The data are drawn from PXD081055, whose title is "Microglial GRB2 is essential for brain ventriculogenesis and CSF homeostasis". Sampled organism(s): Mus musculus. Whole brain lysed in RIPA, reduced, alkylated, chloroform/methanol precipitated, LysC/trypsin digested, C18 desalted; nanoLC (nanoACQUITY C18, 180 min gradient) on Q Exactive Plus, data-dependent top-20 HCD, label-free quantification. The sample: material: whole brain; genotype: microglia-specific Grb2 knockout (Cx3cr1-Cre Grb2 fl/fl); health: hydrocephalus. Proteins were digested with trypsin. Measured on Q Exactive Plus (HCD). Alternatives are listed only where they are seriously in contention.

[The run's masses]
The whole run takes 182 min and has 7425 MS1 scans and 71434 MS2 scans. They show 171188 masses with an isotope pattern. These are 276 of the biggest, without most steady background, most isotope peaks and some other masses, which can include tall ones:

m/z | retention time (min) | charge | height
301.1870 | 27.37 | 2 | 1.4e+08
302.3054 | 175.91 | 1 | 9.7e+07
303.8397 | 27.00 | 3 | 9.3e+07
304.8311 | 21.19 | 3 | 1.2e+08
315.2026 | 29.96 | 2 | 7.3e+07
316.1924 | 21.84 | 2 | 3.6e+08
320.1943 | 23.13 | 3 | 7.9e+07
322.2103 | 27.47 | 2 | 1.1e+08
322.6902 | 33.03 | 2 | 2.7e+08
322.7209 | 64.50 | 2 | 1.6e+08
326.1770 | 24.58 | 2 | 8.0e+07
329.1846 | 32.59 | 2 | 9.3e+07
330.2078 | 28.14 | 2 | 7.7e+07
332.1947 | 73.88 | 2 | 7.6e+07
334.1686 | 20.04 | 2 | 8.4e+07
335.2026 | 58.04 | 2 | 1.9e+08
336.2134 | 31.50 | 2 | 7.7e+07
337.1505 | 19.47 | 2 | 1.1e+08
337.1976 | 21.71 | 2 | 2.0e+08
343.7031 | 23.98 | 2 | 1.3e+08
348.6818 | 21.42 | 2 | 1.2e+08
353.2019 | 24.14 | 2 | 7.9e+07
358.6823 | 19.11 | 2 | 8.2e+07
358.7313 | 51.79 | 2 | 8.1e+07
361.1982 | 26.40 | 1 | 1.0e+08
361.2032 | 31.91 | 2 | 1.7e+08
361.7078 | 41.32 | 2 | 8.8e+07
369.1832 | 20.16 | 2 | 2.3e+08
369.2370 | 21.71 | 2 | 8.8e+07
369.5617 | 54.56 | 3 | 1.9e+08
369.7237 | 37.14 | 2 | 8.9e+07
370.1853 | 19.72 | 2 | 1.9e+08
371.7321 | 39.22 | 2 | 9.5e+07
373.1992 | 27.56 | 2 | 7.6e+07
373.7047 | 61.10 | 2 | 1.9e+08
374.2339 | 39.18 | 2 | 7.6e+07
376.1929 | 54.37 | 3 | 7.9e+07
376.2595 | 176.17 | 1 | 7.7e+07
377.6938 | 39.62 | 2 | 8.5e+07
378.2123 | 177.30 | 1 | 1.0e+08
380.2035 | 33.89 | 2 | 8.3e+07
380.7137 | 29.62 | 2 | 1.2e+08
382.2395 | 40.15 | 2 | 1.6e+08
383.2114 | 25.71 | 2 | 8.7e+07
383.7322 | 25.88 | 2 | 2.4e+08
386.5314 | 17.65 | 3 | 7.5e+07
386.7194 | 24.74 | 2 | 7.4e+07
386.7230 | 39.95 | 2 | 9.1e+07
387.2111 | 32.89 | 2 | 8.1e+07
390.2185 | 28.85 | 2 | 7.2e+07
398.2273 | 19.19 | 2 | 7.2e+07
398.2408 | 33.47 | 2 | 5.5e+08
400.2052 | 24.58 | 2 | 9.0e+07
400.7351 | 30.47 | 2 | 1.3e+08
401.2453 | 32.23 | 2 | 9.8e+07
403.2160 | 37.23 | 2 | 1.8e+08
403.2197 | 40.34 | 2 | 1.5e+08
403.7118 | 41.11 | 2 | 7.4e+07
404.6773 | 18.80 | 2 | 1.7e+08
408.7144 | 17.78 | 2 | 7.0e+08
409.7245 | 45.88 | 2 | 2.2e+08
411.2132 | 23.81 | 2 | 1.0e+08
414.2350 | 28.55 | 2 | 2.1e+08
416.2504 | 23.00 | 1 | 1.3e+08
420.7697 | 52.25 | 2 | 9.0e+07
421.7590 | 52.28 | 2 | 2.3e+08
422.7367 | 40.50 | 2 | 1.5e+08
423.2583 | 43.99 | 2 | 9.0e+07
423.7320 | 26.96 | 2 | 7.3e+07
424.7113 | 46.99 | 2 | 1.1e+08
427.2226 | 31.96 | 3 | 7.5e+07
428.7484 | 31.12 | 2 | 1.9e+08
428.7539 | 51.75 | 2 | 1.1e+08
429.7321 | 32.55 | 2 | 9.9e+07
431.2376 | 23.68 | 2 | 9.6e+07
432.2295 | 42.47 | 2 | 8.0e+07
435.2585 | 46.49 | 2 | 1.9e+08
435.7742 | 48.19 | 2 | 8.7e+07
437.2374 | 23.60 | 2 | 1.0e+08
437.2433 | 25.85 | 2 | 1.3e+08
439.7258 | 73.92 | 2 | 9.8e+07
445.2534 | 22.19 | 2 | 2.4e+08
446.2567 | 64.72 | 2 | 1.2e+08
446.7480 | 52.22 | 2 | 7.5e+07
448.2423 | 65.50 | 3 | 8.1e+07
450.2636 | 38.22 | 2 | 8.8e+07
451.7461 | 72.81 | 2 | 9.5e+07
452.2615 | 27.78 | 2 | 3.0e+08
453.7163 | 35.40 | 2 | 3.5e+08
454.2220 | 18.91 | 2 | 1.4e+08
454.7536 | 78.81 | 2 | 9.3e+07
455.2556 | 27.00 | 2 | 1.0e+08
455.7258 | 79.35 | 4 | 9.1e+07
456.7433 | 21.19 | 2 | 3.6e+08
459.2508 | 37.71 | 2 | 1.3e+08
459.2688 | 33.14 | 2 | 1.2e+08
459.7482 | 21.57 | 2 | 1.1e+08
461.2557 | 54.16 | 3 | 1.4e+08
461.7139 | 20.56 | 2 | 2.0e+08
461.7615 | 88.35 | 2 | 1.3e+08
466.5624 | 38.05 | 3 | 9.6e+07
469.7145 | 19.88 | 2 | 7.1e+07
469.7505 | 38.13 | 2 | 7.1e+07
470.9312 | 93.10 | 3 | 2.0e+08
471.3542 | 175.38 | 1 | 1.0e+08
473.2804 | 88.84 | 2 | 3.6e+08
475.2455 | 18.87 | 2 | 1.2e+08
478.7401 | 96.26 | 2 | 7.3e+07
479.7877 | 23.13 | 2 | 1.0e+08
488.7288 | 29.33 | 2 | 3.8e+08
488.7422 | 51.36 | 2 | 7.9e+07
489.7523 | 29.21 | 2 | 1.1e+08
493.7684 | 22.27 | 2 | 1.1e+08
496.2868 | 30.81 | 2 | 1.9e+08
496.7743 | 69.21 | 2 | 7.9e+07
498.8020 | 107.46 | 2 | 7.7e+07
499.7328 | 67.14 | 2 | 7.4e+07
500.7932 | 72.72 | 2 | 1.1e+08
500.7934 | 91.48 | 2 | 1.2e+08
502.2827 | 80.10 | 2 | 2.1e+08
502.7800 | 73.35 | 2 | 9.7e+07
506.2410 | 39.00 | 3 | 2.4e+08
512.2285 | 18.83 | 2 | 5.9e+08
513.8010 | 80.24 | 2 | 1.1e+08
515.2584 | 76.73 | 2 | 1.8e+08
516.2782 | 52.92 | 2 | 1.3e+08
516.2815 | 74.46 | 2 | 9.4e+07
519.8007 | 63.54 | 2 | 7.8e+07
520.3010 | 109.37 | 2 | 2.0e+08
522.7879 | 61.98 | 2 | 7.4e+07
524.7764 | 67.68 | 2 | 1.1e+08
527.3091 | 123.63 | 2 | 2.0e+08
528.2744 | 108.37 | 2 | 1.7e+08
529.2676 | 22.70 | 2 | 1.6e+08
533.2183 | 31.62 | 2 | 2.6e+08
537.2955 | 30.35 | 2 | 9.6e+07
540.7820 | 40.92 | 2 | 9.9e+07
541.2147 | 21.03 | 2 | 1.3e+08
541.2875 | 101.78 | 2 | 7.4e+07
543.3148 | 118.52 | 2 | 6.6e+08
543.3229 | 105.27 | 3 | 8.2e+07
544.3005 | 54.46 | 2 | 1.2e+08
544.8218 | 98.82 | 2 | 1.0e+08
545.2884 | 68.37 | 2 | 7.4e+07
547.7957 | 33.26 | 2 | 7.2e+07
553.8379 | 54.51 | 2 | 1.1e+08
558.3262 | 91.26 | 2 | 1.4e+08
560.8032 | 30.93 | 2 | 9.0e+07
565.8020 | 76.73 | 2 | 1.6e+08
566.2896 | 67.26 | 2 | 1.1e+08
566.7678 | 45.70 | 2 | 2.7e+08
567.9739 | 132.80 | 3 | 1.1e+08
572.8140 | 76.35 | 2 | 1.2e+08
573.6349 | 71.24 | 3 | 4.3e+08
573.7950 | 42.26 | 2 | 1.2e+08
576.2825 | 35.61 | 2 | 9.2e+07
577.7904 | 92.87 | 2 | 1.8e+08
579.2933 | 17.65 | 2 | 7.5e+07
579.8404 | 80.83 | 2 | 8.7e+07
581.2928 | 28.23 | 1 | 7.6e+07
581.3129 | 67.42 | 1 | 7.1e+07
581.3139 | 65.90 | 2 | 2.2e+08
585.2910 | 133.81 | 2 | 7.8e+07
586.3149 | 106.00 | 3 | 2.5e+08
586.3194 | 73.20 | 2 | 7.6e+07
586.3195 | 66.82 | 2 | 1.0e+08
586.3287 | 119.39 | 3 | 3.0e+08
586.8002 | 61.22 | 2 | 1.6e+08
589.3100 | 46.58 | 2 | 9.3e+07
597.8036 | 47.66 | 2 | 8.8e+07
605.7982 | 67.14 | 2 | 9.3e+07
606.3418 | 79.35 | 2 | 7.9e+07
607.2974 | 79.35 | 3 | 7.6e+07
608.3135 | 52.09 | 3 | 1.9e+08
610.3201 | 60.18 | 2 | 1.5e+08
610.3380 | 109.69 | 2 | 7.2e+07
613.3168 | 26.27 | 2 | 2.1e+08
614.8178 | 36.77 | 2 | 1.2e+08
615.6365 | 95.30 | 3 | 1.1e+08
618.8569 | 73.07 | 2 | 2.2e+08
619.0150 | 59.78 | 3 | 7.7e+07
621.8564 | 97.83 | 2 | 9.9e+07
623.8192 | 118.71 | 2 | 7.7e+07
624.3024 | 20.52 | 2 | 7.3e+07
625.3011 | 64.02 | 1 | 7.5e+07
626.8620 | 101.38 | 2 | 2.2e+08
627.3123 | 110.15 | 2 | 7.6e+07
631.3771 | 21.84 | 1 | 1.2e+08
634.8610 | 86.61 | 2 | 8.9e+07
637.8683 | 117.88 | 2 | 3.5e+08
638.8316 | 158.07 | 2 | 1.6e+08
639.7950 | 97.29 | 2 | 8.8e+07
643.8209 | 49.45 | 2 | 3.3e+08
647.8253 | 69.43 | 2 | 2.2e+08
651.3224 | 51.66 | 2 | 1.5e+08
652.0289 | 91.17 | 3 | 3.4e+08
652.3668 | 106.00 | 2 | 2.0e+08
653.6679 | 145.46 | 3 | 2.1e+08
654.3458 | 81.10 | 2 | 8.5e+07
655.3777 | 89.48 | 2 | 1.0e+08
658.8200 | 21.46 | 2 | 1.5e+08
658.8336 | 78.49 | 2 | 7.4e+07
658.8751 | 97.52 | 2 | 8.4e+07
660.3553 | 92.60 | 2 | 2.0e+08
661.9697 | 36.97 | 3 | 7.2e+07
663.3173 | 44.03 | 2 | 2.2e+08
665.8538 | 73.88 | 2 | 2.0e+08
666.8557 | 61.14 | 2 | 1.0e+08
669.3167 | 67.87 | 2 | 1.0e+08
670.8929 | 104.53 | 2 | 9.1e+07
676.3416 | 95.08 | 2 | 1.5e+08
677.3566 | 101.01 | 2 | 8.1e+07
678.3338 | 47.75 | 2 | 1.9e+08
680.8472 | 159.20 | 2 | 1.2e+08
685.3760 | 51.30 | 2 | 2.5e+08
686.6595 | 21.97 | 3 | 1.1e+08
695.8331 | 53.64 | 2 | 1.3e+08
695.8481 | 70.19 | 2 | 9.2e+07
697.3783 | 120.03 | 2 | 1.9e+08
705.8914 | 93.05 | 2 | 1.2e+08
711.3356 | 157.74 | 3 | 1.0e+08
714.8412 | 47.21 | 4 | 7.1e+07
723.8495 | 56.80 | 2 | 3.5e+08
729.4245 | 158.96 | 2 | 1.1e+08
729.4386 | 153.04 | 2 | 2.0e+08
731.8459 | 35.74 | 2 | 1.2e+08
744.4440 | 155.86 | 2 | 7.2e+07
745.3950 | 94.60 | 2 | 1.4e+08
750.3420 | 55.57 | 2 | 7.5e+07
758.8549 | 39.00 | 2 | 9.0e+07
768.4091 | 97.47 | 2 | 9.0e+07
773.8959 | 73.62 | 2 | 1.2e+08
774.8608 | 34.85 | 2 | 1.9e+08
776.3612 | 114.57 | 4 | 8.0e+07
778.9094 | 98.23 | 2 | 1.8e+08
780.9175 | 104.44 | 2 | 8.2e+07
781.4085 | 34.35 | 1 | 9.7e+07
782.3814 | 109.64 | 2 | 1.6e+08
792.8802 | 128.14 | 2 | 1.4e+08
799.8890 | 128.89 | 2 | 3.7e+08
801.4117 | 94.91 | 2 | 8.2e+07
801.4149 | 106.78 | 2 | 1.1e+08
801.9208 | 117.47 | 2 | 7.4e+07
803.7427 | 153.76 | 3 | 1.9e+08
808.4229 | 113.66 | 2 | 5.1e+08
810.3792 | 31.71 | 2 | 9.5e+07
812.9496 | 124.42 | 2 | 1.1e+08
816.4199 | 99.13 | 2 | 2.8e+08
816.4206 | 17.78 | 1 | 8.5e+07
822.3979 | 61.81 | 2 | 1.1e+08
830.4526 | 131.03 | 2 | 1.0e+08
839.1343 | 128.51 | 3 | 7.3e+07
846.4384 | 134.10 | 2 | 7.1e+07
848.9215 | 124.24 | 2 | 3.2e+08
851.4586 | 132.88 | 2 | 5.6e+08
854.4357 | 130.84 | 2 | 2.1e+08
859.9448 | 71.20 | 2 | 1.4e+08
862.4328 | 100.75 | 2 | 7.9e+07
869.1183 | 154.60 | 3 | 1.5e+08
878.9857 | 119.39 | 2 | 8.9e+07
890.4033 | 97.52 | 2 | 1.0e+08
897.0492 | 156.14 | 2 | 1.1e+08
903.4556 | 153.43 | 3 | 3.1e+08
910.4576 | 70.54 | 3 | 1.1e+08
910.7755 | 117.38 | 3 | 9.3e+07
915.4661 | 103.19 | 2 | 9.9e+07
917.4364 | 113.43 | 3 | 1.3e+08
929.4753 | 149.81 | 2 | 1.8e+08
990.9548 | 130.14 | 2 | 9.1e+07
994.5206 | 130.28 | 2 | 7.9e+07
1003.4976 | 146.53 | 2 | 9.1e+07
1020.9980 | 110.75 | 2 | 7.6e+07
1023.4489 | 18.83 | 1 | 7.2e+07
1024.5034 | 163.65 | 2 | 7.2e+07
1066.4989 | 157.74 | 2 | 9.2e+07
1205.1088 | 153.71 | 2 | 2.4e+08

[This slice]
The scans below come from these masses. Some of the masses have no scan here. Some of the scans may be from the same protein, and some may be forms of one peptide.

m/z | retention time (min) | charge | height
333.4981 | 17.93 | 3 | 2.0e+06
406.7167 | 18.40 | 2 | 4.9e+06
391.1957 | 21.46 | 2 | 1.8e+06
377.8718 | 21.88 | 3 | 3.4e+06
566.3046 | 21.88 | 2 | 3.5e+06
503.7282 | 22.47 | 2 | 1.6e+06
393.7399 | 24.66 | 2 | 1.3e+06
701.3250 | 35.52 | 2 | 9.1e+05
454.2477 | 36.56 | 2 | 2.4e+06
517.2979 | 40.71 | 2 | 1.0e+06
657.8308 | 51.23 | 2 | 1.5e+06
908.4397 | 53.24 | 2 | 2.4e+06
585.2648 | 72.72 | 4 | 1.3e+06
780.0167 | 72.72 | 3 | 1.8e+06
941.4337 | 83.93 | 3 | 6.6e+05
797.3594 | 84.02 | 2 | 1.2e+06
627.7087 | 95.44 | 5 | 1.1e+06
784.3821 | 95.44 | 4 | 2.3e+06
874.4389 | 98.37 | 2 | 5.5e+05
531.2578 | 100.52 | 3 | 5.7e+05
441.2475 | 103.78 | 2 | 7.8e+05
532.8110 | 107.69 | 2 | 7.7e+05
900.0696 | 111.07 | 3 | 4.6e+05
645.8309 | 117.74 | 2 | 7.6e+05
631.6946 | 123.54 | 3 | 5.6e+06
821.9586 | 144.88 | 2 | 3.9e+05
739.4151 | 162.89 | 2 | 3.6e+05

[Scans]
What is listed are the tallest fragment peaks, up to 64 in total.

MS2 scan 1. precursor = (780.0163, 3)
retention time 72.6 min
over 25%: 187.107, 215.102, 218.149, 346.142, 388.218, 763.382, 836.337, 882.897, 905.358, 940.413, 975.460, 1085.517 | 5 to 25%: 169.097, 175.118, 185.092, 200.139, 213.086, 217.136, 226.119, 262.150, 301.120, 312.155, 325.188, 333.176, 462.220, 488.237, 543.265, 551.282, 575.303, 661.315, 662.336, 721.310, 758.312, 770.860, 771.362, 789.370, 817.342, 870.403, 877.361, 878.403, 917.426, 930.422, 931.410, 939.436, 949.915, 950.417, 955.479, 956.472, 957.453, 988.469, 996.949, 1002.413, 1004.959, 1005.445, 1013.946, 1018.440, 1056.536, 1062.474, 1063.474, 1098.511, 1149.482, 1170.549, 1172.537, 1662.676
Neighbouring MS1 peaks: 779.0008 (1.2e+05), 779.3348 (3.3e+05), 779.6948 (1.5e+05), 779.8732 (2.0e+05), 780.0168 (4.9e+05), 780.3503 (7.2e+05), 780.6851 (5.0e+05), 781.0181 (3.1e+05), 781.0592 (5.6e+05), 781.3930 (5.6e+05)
Candidates, best first:
- DPVQCSRDVM[+15.9949]ICPDTSLEDAK (prob. 99%)
Peak assignments: a2 185.092; y2-H2O 200.139; b2 213.086; y2 218.149; b3 312.155; PVQ internal 325.188; y3 333.176; y4 462.220; y9 2+ 488.237; y5 575.303; y6 662.336; y7 763.382; y8 878.403; y17 2+ 949.915; y17 2+ M+1 950.417; y9-H2O 957.453; y9 975.460; y18 2+ 1013.946; y19 2+ 1063.474

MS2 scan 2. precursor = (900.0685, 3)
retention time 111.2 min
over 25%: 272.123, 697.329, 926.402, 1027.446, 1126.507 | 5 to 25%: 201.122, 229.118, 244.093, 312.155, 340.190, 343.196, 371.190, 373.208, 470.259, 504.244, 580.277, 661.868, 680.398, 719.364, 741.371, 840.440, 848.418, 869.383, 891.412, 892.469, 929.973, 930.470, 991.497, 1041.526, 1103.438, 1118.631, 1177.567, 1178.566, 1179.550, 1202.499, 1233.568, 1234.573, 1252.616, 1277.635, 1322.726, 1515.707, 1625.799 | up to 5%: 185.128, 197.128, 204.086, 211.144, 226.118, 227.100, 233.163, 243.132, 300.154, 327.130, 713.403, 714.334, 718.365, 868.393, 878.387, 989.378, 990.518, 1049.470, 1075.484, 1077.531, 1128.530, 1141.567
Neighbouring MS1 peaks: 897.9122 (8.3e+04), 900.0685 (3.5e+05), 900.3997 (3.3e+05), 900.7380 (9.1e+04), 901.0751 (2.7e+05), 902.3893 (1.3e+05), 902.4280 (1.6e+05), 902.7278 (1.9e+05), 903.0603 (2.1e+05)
Candidates, best first:
- AAEVPSSVVEDC[+57.0215]DNVVTGGDPFYDR (prob. 90%)
Peak assignments: VP internal 197.128; VT internal 201.122; EV internal 229.118; b3 272.123; AEV internal 300.154; GGDP internal 327.130; a4 343.196; b4 371.190; SSVV internal 373.208; PSSVV internal 470.259; y5 697.329; b8 741.371; b9 840.440; y7 869.383; y8 926.402; y9 1027.446; y10 1126.507

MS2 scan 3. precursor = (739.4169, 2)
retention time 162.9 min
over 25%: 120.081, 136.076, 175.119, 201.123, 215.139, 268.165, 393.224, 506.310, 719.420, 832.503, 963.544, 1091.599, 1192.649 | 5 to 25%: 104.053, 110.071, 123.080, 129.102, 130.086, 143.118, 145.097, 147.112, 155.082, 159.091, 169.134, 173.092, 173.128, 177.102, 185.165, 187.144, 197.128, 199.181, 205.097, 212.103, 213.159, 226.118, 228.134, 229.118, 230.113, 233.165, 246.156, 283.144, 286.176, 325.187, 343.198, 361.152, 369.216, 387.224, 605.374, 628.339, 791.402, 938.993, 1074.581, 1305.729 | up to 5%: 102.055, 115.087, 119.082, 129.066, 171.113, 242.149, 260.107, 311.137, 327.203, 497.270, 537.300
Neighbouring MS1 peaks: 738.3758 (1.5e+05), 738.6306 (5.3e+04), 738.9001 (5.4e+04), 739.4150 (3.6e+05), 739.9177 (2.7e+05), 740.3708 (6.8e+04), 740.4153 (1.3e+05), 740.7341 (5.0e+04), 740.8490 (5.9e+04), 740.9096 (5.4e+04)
Candidates, best first:
- ATLTQMLNVIFAR (prob. 99%)
Peak assignments: M immonium 104.053; F immonium 120.081; a2 145.097; b2-H2O 155.082; b2 173.092; y1 175.119; VI-CO internal 185.165; TL-CO internal 187.144; TL-H2O internal 197.128; TQ-H2O internal 212.103; VI internal 213.159; TL internal 215.139; LN internal 228.134; TQ internal 230.113; y2 246.156; QM internal 260.107; b3-H2O 268.165; b3 286.176; LTQ-H2O internal 325.187; LNV internal 327.203; LTQ internal 343.198; TQM internal 361.152; b4-H2O 369.216; b4 387.224; y3 393.224; b5-H2O 497.270; y4 506.310; y5 605.374; y6 719.420; y7 832.503; y8 963.544; y9-NH3 1074.581; y9 1091.599; y10 1192.649; y11 1305.729

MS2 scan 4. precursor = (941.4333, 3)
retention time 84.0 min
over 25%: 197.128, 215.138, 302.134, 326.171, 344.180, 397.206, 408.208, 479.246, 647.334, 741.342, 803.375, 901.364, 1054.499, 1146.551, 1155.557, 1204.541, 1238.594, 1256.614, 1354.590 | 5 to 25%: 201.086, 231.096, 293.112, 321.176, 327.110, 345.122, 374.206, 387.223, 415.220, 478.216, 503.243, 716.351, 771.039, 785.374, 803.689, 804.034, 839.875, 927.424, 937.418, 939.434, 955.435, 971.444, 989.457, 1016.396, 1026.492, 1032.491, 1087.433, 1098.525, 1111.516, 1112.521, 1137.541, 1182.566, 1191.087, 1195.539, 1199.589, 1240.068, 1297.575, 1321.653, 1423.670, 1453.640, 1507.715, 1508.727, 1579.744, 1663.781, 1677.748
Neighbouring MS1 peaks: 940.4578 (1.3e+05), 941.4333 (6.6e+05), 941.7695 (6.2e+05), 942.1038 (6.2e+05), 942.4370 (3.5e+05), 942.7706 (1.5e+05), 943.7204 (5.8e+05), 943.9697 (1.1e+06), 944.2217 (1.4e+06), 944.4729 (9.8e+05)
Candidates, best first:
- LTEAPSC[+57.0215]SVSISHVGPIADSS[+79.9663]PAASSSK (prob. 95%)
Peak assignments: b2-H2O 197.128; EA internal 201.086; b2 215.138; TE internal 231.096; TEA internal 302.134; y3 321.176; b3-H2O 326.171; PSC[+57.0215]-H2O internal 327.110; b3 344.180; PSC[+57.0215] internal 345.122; a4 387.223; b4-H2O 397.206; y4 408.208; b4 415.220; y5 479.246; y7 647.334; y8-H3PO4 716.351; y9-H3PO4 803.375; y9 901.364; b9-H2O 927.424; y19 2+ 939.434; y11-H3PO4 989.457; y10 1016.396; y21 2+ 1032.491; y11 1087.433; y24-H3PO4 2+ 1155.557; y25-H3PO4 2+ 1191.087; y24-H2O 2+ 1195.539; y13-H3PO4 1199.589; y24 2+ 1204.541; y25 2+ 1240.068; y14-H3PO4 1256.614; y13 1297.575; y14 1354.590; y15 1453.640; b15-H2O 1507.715; b15-H2O M+1 1508.727; y17 1677.748

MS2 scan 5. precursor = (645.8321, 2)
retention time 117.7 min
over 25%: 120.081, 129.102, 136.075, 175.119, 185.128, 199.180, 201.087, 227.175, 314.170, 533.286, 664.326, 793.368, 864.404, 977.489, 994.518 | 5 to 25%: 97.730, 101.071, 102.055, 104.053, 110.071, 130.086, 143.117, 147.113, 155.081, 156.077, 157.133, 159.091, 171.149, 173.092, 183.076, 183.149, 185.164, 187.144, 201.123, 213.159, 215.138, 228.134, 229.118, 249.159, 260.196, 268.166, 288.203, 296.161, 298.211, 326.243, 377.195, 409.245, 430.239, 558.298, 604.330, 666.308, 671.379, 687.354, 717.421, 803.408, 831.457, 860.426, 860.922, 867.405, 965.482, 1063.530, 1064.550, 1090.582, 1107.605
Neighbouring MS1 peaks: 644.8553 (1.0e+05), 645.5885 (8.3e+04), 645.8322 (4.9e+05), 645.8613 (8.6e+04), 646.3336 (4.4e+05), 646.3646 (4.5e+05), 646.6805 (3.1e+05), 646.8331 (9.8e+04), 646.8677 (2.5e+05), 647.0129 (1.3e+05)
Candidates, best first:
- EALLAEMGVAMR (prob. 99%)
Peak assignments: a1 102.055; M immonium 104.053; AL-CO internal 157.133; a2 173.092; y1 175.119; b2-H2O 183.076; AL internal 185.128; LL-CO internal 199.180; b2 201.087; LL internal 227.175; GVA internal 228.134; b3-H2O 296.161; ALL internal 298.211; b3 314.170; y3 377.195; b4-H2O 409.245; y5 533.286; y6 664.326; y7 793.368; y8 864.404; y9 977.489; y10 1090.582

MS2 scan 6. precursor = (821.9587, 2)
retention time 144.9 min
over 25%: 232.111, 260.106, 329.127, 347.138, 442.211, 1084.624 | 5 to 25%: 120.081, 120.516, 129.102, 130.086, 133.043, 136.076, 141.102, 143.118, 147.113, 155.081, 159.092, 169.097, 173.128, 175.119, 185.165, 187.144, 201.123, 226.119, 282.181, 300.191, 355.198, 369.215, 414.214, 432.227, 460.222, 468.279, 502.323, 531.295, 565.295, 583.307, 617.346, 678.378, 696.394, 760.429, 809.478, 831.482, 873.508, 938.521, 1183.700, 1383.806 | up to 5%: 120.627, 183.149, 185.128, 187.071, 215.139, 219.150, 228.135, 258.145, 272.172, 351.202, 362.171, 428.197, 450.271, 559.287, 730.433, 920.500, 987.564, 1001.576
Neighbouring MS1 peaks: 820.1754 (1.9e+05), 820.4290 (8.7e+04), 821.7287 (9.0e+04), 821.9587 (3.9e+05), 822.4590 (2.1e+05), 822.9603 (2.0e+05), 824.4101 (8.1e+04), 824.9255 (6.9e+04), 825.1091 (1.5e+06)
Candidates, best first:
- C[+57.0215]VSLVPGVTLDLIEK (prob. 99%)
Peak assignments: y1-H2O 129.102; y1-NH3 130.086; a1 133.043; y1 147.113; PG internal 155.081; SL-CO internal 173.128; TL-CO internal 187.144; SL internal 201.123; TL internal 215.139; a2 232.111; y2-H2O 258.145; b2 260.106; VSL-H2O internal 282.181; VSL internal 300.191; b3-H2O 329.127; b3 347.138; PGVT internal 355.198; a4 432.227; b4-H2O 442.211; b4 460.222; PGVTL internal 468.279; y4 502.323; a5 531.295; b5 559.287; PGVTLD internal 583.307; y5 617.346; y6 730.433; y7 831.482; y9 987.564; y10 1084.624; y11 1183.700; y13 1383.806

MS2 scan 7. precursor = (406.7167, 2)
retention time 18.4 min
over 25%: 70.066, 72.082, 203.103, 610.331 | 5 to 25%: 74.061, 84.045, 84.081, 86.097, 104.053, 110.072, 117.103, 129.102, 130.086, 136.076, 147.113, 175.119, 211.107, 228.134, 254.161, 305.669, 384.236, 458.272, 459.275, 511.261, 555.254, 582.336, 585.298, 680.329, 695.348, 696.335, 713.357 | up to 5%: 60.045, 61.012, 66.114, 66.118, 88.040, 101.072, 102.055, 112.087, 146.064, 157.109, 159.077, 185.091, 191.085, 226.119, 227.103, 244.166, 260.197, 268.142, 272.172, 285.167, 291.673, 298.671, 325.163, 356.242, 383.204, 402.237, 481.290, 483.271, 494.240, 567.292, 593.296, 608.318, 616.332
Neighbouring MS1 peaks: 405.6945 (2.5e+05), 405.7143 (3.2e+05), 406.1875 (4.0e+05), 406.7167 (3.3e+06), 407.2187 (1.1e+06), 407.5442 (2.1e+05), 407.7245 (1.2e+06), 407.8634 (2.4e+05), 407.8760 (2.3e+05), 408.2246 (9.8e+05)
Candidates, best first:
- TTAPSHAK (prob. 45%)
Peak assignments: S immonium 60.045; P immonium 70.066; a1 74.061; K-NH3 immonium 84.081; H immonium 110.072; y1-H2O 129.102; y1-NH3 130.086; y1 147.113; b2-H2O 185.091; b2 203.103; y6 2+ 305.669; y6-NH3 593.296; y6 610.331

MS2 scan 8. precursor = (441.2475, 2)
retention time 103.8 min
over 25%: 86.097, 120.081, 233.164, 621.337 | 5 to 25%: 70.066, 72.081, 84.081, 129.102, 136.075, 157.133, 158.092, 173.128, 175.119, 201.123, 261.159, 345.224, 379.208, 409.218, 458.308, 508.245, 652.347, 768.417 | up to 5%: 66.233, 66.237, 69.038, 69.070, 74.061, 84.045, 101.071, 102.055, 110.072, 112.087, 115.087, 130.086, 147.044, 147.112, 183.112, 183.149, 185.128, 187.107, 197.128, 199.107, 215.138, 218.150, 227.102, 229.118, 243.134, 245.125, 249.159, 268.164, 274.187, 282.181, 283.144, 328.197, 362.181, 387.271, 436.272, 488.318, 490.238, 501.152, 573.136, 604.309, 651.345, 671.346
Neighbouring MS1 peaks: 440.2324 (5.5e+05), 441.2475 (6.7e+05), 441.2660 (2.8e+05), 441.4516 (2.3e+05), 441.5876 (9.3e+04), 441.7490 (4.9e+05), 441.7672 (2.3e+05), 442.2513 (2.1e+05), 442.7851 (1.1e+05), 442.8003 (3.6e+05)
Candidates, best first:
- LFLEGFR (prob. 98%)
Peak assignments: E-H2O immonium 84.045; L/I immonium 86.097; E immonium 102.055; R-NH3 immonium 112.087; F immonium 120.081; y1-NH3 158.092; y1 175.119; LE-CO internal 215.138; a2 233.164; LE internal 243.134; b2 261.159; y3-NH3 362.181; y3 379.208; y4-H2O 490.238; y4 508.245; y5-NH3 604.309; y5 621.337

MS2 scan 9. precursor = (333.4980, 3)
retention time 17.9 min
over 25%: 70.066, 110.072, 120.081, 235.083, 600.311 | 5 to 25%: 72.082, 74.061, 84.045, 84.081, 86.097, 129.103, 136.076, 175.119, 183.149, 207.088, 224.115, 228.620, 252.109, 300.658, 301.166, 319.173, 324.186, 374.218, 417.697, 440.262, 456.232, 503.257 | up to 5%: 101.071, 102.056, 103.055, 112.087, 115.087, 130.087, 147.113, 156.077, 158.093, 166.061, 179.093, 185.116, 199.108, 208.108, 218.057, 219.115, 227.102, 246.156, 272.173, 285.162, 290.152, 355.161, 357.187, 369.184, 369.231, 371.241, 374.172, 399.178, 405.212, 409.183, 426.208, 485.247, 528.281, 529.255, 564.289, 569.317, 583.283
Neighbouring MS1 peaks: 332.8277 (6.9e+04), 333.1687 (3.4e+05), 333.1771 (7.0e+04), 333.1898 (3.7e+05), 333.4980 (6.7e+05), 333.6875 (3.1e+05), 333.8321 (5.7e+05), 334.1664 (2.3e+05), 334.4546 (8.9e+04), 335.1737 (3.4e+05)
Candidates, best first:
- FNHPEQAR (prob. 99%)
Peak assignments: P immonium 70.066; E-H2O immonium 84.045; Q immonium 101.071; E immonium 102.056; H immonium 110.072; R-NH3 immonium 112.087; F immonium 120.081; y1-NH3 158.093; y1 175.119; PE-CO internal 199.108; NH-CO internal 224.115; PE internal 227.102; y2 246.156; NH internal 252.109; y5 2+ 300.658; PEQ internal 355.161; y3-NH3 357.187; y3 374.218; b3 399.178; y7-NH3 2+ 417.697; y7 2+ 426.208; y4-H2O 485.247; y4 503.257; y5-NH3 583.283; y5 600.311

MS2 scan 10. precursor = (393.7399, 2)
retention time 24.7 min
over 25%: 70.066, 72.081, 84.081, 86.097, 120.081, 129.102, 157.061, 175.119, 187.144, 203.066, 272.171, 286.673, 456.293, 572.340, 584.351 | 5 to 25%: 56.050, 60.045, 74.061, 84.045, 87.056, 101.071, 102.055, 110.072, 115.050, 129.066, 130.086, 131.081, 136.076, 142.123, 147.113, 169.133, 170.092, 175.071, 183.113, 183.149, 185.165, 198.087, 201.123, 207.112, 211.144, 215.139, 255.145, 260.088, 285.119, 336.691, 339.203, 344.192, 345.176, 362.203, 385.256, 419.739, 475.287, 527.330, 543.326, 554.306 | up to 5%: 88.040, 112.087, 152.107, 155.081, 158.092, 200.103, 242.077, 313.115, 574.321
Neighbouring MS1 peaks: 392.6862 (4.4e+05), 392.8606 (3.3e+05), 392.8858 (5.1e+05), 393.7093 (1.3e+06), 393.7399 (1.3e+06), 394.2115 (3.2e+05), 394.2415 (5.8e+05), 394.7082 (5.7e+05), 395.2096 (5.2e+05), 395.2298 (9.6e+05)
Candidates, best first:
- ITPIQSK (prob. 95%)
Peak assignments: S immonium 60.045; P immonium 70.066; T immonium 74.061; Q-NH3 immonium 84.045; K-NH3 immonium 84.081; L/I immonium 86.097; Q immonium 101.071; y1-H2O 129.102; y1-NH3 130.086; y1 147.113; a2 187.144; b2 215.139; y5 2+ 286.673; PIQ internal 339.203; y3-H2O 344.192; y3-NH3 345.176; y3 362.203; y4 475.287; y5 572.340
Probably co-isolated: SDGAAIPR, charge 2, m/z 393.71; its peaks: y1 175.119; b2 203.066; b3 260.088; y2 272.171; y3 385.256; y4 456.293; y5 527.330; y6 584.351

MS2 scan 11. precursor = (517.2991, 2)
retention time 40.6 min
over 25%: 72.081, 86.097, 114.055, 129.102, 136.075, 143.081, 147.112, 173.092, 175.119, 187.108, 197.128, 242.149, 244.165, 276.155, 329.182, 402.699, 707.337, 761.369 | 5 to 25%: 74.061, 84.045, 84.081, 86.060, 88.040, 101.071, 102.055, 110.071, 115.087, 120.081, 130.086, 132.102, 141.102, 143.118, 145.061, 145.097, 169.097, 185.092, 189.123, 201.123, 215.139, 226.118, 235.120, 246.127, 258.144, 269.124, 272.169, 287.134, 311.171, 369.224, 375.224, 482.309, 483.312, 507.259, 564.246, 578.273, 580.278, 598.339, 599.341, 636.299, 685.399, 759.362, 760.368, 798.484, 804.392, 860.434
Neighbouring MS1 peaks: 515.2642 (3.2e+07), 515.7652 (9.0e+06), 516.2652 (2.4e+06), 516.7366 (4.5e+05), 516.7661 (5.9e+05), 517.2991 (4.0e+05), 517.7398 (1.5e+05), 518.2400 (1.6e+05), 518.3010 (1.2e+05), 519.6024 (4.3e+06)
Candidates, best first:
- SVQATLSSLK (prob. 50%)
Peak assignments: V immonium 72.081; T immonium 74.061; Q-NH3 immonium 84.045; K-NH3 immonium 84.081; L/I immonium 86.097; Q immonium 101.071; y1-H2O 129.102; y1-NH3 130.086; y1 147.112; b2-H2O 169.097; b2 187.108

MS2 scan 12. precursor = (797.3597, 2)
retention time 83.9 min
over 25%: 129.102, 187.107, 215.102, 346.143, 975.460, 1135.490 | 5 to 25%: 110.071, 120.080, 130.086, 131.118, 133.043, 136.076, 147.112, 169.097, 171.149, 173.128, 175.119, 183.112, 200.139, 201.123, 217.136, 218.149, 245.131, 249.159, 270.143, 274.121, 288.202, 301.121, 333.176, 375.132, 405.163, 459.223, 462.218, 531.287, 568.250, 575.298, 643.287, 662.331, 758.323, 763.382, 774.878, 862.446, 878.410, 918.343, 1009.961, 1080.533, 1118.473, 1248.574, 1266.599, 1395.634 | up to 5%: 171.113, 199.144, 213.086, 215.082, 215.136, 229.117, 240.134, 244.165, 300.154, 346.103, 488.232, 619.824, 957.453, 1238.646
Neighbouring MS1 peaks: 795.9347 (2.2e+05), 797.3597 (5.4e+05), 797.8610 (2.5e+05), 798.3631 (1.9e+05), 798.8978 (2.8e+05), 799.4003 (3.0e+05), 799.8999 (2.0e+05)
Against scan 1, this peptide measures about 744.32 Da lighter. Recurring here: that scan's y3, y4, y5, y6, y7, y8, y9 and y9 2+.
Candidates, best first:
- DVMIC[+57.0215]PDTSLEDAK (prob. 99%)
Peak assignments: y1-H2O 129.102; y1-NH3 130.086; C(cam) immonium 133.043; y1 147.112; a2 187.107; y2-H2O 200.139; y2-NH3 201.123; PD internal 213.086; b2 215.102; MI-CO internal 217.136; y2 218.149; MI internal 245.131; IC[+57.0215] internal 274.121; y3 333.176; b3 346.143; MIC[+57.0215] internal 405.163; b4 459.223; y4 462.218; y9 2+ 488.232; y10 2+ 568.250; y5 575.298; PDTSLE internal 643.287; y6 662.331; y7 763.382; y8 878.410; y9-H2O 957.453; y9 975.460; y10-NH3 1118.473; y10 1135.490; y11 1248.574

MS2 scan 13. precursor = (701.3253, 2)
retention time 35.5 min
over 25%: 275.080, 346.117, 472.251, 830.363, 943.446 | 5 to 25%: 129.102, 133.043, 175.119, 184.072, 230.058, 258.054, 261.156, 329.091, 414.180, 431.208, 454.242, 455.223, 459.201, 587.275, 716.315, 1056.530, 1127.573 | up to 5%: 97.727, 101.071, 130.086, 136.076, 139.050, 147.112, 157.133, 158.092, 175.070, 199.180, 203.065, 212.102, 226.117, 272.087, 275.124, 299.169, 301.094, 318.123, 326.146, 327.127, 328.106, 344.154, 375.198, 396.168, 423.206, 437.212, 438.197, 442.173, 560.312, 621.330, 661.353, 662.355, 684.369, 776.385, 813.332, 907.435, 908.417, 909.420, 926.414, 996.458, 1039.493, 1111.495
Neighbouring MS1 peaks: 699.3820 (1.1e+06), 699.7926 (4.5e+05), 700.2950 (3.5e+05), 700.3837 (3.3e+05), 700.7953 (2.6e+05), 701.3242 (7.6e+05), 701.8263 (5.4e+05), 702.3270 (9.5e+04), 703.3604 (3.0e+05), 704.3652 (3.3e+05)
Candidates, best first:
- C[+57.0215]NAIINEDPNNK (prob. 99%)
Peak assignments: y1-H2O 129.102; y1-NH3 130.086; a1 133.043; y1 147.112; PN internal 212.102; b2-NH3 258.054; y2 261.156; b2 275.080; NAI internal 299.169; a3 318.123; PNN internal 326.146; DPN internal 327.127; b3-H2O 328.106; b3-NH3 329.091; b3 346.117; y3 375.198; a4 431.208; b4-NH3 442.173; y4-H2O 454.242; y4-NH3 455.223; b4 459.201; y4 472.251; y5 587.275; y6 716.315; y7-NH3 813.332; y7 830.363; y8-NH3 926.414; y8 943.446; y9 1056.530; y10 1127.573

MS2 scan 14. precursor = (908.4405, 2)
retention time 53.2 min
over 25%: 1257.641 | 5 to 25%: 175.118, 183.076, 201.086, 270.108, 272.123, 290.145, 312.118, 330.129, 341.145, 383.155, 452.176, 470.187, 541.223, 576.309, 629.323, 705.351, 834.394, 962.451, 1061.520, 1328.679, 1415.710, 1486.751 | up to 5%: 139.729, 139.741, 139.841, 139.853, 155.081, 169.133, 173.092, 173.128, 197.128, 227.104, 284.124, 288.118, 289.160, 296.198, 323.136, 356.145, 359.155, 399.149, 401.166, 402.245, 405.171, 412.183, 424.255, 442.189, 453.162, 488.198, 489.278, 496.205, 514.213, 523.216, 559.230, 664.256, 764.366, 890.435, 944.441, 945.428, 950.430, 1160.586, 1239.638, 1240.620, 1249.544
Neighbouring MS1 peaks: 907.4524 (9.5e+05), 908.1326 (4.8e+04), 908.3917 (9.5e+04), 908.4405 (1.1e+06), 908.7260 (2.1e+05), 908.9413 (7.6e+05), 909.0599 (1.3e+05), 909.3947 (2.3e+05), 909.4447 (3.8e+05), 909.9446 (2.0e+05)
Candidates, best first:
- EAEASAPVVQEESSINR (prob. 99%)
Peak assignments: PV-CO internal 169.133; a2 173.092; y1 175.118; b2-H2O 183.076; PV internal 197.128; b2 201.086; EAS-H2O internal 270.108; AEA internal 272.123; EAS internal 288.118; y2 289.160; PVV internal 296.198; b3-H2O 312.118; b3 330.129; AEAS internal 359.155; b4-H2O 383.155; b4 401.166; y3 402.245; PVVQ internal 424.255; b5-H2O 470.187; b5 488.198; y4 489.278; b6-H2O 541.223; b6 559.230; y5 576.309; y11 2+ 629.323; y6 705.351; y7 834.394; y8-H2O 944.441; y8-NH3 945.428; y8 962.451; y9 1061.520; y10 1160.586; y11-H2O 1239.638; y11-NH3 1240.620; y11 1257.641; y12 1328.679; y13 1415.710; y14 1486.751

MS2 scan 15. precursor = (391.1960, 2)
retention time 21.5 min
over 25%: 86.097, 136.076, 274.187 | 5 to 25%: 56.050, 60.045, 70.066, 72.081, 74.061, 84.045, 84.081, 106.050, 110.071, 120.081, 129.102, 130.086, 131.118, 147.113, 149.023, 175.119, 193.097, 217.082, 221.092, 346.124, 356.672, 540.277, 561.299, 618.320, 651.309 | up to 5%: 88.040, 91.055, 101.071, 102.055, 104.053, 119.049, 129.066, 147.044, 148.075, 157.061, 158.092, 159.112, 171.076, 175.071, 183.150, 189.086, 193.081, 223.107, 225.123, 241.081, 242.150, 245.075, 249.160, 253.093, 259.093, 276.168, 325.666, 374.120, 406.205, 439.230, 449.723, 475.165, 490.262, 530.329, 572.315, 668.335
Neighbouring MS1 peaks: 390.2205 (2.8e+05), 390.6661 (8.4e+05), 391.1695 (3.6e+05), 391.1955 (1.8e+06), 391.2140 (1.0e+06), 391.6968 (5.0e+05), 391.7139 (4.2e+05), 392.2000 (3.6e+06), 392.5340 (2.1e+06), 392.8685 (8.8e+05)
Candidates, best first:
- YGATDVR (prob. 99%)
Peak assignments: V immonium 72.081; T immonium 74.061; D immonium 88.040; Y immonium 136.076; y1-NH3 158.092; y1 175.119; a2 193.097; b2 221.092; y2 274.187; y4 490.262; y5 561.299; y6 618.320

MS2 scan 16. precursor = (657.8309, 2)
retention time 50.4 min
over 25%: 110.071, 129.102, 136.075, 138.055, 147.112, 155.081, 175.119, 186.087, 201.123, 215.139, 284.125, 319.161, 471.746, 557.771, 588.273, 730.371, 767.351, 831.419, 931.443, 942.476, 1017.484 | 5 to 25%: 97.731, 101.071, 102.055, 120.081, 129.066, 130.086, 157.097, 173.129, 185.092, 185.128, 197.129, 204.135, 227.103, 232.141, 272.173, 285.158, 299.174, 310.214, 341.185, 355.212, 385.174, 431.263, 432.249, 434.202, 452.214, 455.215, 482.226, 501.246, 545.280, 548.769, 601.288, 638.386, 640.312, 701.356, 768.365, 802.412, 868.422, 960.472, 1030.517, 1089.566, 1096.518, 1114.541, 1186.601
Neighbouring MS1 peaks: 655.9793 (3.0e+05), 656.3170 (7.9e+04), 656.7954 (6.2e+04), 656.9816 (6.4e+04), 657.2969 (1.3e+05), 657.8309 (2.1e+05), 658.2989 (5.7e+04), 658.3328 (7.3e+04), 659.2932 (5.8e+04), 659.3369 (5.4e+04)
Candidates, best first:
- LSPGETPEESLR (prob. 95%)
Peak assignments: E immonium 102.055; a2 173.129; y1 175.119; b2 201.123; PGE internal 284.125; PGET internal 385.174; PGETP internal 482.226; y10-H2O 2+ 548.769; y10 2+ 557.771; y11 2+ 601.288; y6 730.371; y7 831.419; y9 1017.484; y10-H2O 1096.518; y10 1114.541

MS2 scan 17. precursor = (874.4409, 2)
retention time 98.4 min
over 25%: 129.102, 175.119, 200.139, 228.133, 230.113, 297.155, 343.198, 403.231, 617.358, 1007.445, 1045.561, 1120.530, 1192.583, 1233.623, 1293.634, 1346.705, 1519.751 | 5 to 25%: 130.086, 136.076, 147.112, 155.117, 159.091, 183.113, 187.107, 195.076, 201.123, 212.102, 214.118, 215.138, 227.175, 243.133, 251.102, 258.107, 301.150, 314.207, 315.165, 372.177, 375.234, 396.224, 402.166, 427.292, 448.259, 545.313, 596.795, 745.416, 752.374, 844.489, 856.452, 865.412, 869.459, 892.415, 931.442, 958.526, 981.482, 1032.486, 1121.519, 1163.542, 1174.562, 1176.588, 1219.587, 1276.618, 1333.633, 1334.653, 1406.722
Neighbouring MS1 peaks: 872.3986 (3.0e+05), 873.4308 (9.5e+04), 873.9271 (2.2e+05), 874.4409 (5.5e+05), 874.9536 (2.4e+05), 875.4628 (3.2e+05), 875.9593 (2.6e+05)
Candidates, best first:
- GSQELGMSNVQELSLR (prob. 90%)
Peak assignments: y1 175.119; SNV internal 301.150; LSL internal 314.207; y3 375.234; b4 402.166; y5 617.358; y6 745.416; y7 844.489; y8 958.526; y9 1045.561; y10 1176.588; y11 1233.623; y12 1346.705
Probably co-isolated: NISVNVLDC[+57.0215]DTIGQAK, charge 2, m/z 873.94; its peaks: y1 147.112; b2 228.133; b3 315.165; y4 403.231; y8 892.415; y9 1007.445; y10 1120.530; y12 1333.633

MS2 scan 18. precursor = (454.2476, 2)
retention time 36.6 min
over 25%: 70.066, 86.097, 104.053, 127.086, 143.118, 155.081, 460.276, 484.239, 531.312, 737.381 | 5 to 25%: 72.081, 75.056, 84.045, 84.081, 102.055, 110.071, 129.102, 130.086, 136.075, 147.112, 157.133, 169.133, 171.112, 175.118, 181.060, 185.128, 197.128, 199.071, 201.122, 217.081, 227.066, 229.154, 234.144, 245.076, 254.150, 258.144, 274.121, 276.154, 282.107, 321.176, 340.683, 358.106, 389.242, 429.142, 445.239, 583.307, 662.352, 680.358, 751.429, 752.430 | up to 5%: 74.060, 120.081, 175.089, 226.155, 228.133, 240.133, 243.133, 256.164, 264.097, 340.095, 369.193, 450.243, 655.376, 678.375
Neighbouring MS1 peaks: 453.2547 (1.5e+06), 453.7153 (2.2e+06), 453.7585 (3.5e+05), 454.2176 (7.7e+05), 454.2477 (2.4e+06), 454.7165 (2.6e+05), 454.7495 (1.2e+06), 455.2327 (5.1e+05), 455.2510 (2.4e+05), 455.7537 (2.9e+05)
Candidates, best first:
- GIGPVYSSK (prob. 99%)
Peak assignments: P immonium 70.066; V immonium 72.081; K-NH3 immonium 84.081; L/I immonium 86.097; GP-CO internal 127.086; y1-H2O 129.102; y1-NH3 130.086; Y immonium 136.075; a2 143.118; y1 147.112; GP internal 155.081; PV-CO internal 169.133; b2 171.112; PV internal 197.128; b3 228.133; y2 234.144; GPV internal 254.150; y3 321.176; y6 2+ 340.683; y7 2+ 369.193; precursor-H2O 2+ 445.239; y4 484.239; y5 583.307; y6-H2O 662.352; y6 680.358; y7 737.381

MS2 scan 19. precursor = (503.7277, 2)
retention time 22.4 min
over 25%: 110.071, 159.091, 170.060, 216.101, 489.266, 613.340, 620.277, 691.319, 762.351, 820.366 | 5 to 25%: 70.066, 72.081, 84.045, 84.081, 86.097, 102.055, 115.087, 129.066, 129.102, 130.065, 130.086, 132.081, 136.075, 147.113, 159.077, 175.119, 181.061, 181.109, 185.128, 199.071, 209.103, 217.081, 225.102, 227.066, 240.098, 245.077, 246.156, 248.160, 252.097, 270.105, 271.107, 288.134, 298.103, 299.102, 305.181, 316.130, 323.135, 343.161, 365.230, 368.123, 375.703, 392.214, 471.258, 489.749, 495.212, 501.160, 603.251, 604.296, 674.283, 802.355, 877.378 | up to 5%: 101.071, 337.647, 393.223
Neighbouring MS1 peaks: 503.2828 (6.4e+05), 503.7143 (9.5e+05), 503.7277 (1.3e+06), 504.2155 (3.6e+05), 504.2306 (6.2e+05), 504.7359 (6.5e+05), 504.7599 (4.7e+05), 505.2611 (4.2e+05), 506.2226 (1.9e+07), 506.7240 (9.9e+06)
Candidates, best first:
- WESDPSGTK (prob. 99%)
Peak assignments: P immonium 70.066; E-H2O immonium 84.045; K-NH3 immonium 84.081; E immonium 102.055; y1-H2O 129.102; y1-NH3 130.086; y1 147.113; W immonium 159.091; y2 248.160; a2 288.134; y3 305.181; b2 316.130; PSGT internal 343.161; y4 392.214; y5-H2O 471.258; y5 489.266; precursor-NH3 2+ 495.212; y6 604.296; y7 691.319; y8-H2O 802.355; y8 820.366

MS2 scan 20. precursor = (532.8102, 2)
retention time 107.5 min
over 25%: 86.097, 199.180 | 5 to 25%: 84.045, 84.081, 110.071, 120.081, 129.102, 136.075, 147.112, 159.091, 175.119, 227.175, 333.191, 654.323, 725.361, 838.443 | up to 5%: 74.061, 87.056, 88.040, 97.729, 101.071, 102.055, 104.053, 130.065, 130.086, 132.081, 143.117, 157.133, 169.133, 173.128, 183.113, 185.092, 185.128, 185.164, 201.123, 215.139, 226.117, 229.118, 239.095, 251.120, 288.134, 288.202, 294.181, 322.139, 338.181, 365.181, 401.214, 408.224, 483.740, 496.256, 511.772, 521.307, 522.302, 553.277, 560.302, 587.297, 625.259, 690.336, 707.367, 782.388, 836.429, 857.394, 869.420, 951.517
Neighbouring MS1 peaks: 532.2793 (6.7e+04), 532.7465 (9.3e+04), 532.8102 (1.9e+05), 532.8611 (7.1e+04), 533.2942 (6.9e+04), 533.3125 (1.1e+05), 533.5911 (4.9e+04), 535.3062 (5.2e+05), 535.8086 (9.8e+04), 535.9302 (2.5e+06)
Candidates, best first:
- LLLATGYWK (prob. 99%)
Peak assignments: T immonium 74.061; K-NH3 immonium 84.081; L/I immonium 86.097; y1-H2O 129.102; y1-NH3 130.086; Y immonium 136.075; y1 147.112; LA-CO internal 157.133; W immonium 159.091; LA internal 185.128; a2 199.180; b2 227.175; TGY internal 322.139; y2 333.191; y3 496.256; y4 553.277; y5 654.323; y6 725.361; y7 838.443

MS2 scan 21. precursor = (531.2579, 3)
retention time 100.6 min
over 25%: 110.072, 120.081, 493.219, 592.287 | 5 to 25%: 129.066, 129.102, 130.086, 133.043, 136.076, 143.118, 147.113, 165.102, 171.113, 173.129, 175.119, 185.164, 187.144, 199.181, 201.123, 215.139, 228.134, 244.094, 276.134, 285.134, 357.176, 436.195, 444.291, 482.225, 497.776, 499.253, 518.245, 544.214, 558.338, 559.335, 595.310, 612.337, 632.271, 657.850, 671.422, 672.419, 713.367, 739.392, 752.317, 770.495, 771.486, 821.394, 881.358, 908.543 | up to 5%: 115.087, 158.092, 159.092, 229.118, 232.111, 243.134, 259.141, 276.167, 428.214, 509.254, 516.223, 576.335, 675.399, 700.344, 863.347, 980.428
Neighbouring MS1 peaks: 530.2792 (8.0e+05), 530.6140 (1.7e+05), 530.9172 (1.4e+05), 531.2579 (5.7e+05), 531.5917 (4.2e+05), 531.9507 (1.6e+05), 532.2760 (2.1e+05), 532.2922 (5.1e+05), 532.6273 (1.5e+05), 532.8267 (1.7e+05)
Candidates, best first:
- AALNELVEC[+57.0215]VGC[+57.0215]TR (prob. 99%)
Peak assignments: a2 115.087; C(cam) immonium 133.043; y1-NH3 158.092; y1 175.119; y2-NH3 259.141; y2 276.167; LNE internal 357.176; ALNE internal 428.214; y3 436.195; b5-NH3 482.225; y4 493.219; b5 499.253; y5 592.287; b6-NH3 595.310; b6 612.337; y6 752.317; y7-H2O 863.347; y7 881.358; y8 980.428

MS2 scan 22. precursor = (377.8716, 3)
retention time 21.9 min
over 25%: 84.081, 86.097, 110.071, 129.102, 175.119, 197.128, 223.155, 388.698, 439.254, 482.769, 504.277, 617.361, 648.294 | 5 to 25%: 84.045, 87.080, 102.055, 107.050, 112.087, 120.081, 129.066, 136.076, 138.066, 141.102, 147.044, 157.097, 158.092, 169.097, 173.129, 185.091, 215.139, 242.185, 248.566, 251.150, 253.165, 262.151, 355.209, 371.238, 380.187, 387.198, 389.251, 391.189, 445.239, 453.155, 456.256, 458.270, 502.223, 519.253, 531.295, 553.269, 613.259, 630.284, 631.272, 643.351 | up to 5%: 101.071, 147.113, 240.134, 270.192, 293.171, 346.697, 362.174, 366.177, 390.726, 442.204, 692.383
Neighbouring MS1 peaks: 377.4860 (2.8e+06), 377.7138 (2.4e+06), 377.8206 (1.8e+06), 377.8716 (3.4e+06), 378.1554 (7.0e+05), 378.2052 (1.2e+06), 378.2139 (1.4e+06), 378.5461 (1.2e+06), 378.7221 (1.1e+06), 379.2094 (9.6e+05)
Candidates, best first:
- EILKEQESR (prob. 99%)
Peak assignments: E-H2O immonium 84.045; K-NH3 immonium 84.081; L/I immonium 86.097; Q immonium 101.071; a1 102.055; R-NH3 immonium 112.087; y1-NH3 158.092; y1 175.119; a2 215.139; y2 262.151; y6-NH3 2+ 380.187; y6 2+ 388.698; y3 391.189; y7 2+ 445.239; y4-NH3 502.223; y4 519.253; y5-H2O 630.284; y5-NH3 631.272; y5 648.294

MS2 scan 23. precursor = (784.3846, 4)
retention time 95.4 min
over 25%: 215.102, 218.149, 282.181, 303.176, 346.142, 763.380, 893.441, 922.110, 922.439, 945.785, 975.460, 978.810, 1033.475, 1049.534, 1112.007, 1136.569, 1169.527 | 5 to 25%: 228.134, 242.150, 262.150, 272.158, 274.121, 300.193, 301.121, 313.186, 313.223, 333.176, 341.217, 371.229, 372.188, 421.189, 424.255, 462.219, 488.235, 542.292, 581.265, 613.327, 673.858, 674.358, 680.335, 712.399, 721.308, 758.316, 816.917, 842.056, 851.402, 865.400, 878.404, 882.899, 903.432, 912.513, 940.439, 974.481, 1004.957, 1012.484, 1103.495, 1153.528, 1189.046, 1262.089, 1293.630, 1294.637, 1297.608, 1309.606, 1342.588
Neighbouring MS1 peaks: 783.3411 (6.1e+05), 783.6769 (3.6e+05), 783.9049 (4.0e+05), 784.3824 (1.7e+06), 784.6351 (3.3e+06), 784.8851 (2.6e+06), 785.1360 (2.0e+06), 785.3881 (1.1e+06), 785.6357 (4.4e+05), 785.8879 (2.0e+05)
Relative to scan 1, this peptide measures about 796.48 Da heavier. Shared peaks include that scan's y2, y3, y4, y7, y8, y9 and y9 2+.
Candidates, best first:
- VTVAGLAGKDPVQCSRDVM[+15.9949]ICPDTSLEDAK (prob. 90%)
Peak assignments: DV internal 215.102; y2 218.149; VQ internal 228.134; AGL internal 242.150; TVA internal 272.158; b3-H2O 282.181; b3 300.193; AGLA internal 313.186; y3 333.176; VAGL internal 341.217; b4 371.229; AGKD internal 372.188; y4 462.219; y9 2+ 488.235; y7 763.380; y24 3+ 865.400; y8 878.404; b10 912.513; y26 3+ 922.110; y26 3+ M+1 922.439; y27 3+ 945.785; y9 975.460; y28 3+ 978.810; y29 3+ 1012.484; y20-NH3 2+ 1103.495; y20 2+ 1112.007; y21 2+ 1169.527; y23 2+ 1262.089; y24 2+ 1297.608

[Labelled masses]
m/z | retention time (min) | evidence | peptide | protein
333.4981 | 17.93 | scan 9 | FNHPEQAR | Kif1a (or a close relative)
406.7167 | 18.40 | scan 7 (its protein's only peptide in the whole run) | TTAPSHAK (only a guess) | Ppp1r10, if the peptide is right (rests on one peptide)
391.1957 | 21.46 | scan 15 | YGATDVR | Kif1a
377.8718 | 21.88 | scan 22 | EILKEQESR | Park7
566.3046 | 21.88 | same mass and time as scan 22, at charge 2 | EILKEQESR | Park7
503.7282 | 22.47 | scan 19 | WESDPSGTK | App
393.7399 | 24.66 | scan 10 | ITPIQSK | Ak4
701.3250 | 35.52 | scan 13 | C[+57.0215]NAIINEDPNNK | Kif1a
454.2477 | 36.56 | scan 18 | GIGPVYSSK | Adss2
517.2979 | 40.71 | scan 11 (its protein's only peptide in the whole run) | SVQATLSSLK (uncertain) | Rcbtb2, if the peptide is right (rests on one peptide)
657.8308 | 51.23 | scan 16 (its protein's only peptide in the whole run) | LSPGETPEESLR | Ppp1r18 (rests on one peptide)
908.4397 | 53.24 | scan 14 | EAEASAPVVQEESSINR | Phf24
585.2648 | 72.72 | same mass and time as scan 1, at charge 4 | DPVQCSRDVM[+15.9949]ICPDTSLEDAK | Park7
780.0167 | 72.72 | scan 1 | DPVQCSRDVM[+15.9949]ICPDTSLEDAK | Park7
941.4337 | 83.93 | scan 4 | LTEAPSC[+57.0215]SVSISHVGPIADSS[+79.9663]PAASSSK | Phf24
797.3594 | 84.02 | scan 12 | DVMIC[+57.0215]PDTSLEDAK | Park7
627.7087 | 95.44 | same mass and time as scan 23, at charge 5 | VTVAGLAGKDPVQCSRDVM[+15.9949]ICPDTSLEDAK | Park7
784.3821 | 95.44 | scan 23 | VTVAGLAGKDPVQCSRDVM[+15.9949]ICPDTSLEDAK | Park7
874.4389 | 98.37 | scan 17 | GSQELGMSNVQELSLR | Arfgef1
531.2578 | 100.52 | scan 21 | AALNELVEC[+57.0215]VGC[+57.0215]TR | Ppp2r5b
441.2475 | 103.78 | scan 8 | LFLEGFR | Arfgef1
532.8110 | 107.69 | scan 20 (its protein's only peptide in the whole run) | LLLATGYWK | Ttl (rests on one peptide)
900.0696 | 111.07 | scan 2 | AAEVPSSVVEDC[+57.0215]DNVVTGGDPFYDR | Kif1a
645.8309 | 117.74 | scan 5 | EALLAEMGVAMR | Kif1a
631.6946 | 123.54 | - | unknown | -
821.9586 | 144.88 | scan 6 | C[+57.0215]VSLVPGVTLDLIEK | Rptor
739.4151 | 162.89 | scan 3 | ATLTQMLNVIFAR | Arfgef1

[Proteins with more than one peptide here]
- Scans 1, 12, 22 and 23: 4 peptides of Parkinson disease protein 7 homolog (Park7, Q99LX0). These scans cover residues 33-62 and 90-98 of its 189 residues.
- Scans 2, 5, 9, 13 and 15: 5 peptides of Kinesin-like protein KIF1A (Kif1a, P33173). These scans cover residues 356-367, 466-477, 594-601, 819-843 and 1521-1527 of its 1695 residues. 1 of the peptides could also come from a close relative.
- Scans 3, 8 and 17: 3 peptides of Brefeldin A-inhibited guanine nucleotide-exchange protein 1 (Arfgef1, G3X9K3). These scans cover residues 196-208, 591-606 and 780-786 of its 1846 residues.
- Scans 4 and 14: 2 peptides of PHD finger protein 24 (Phf24, Q80TL4). These scans cover residues 60-76 and 328-355 of its 400 residues.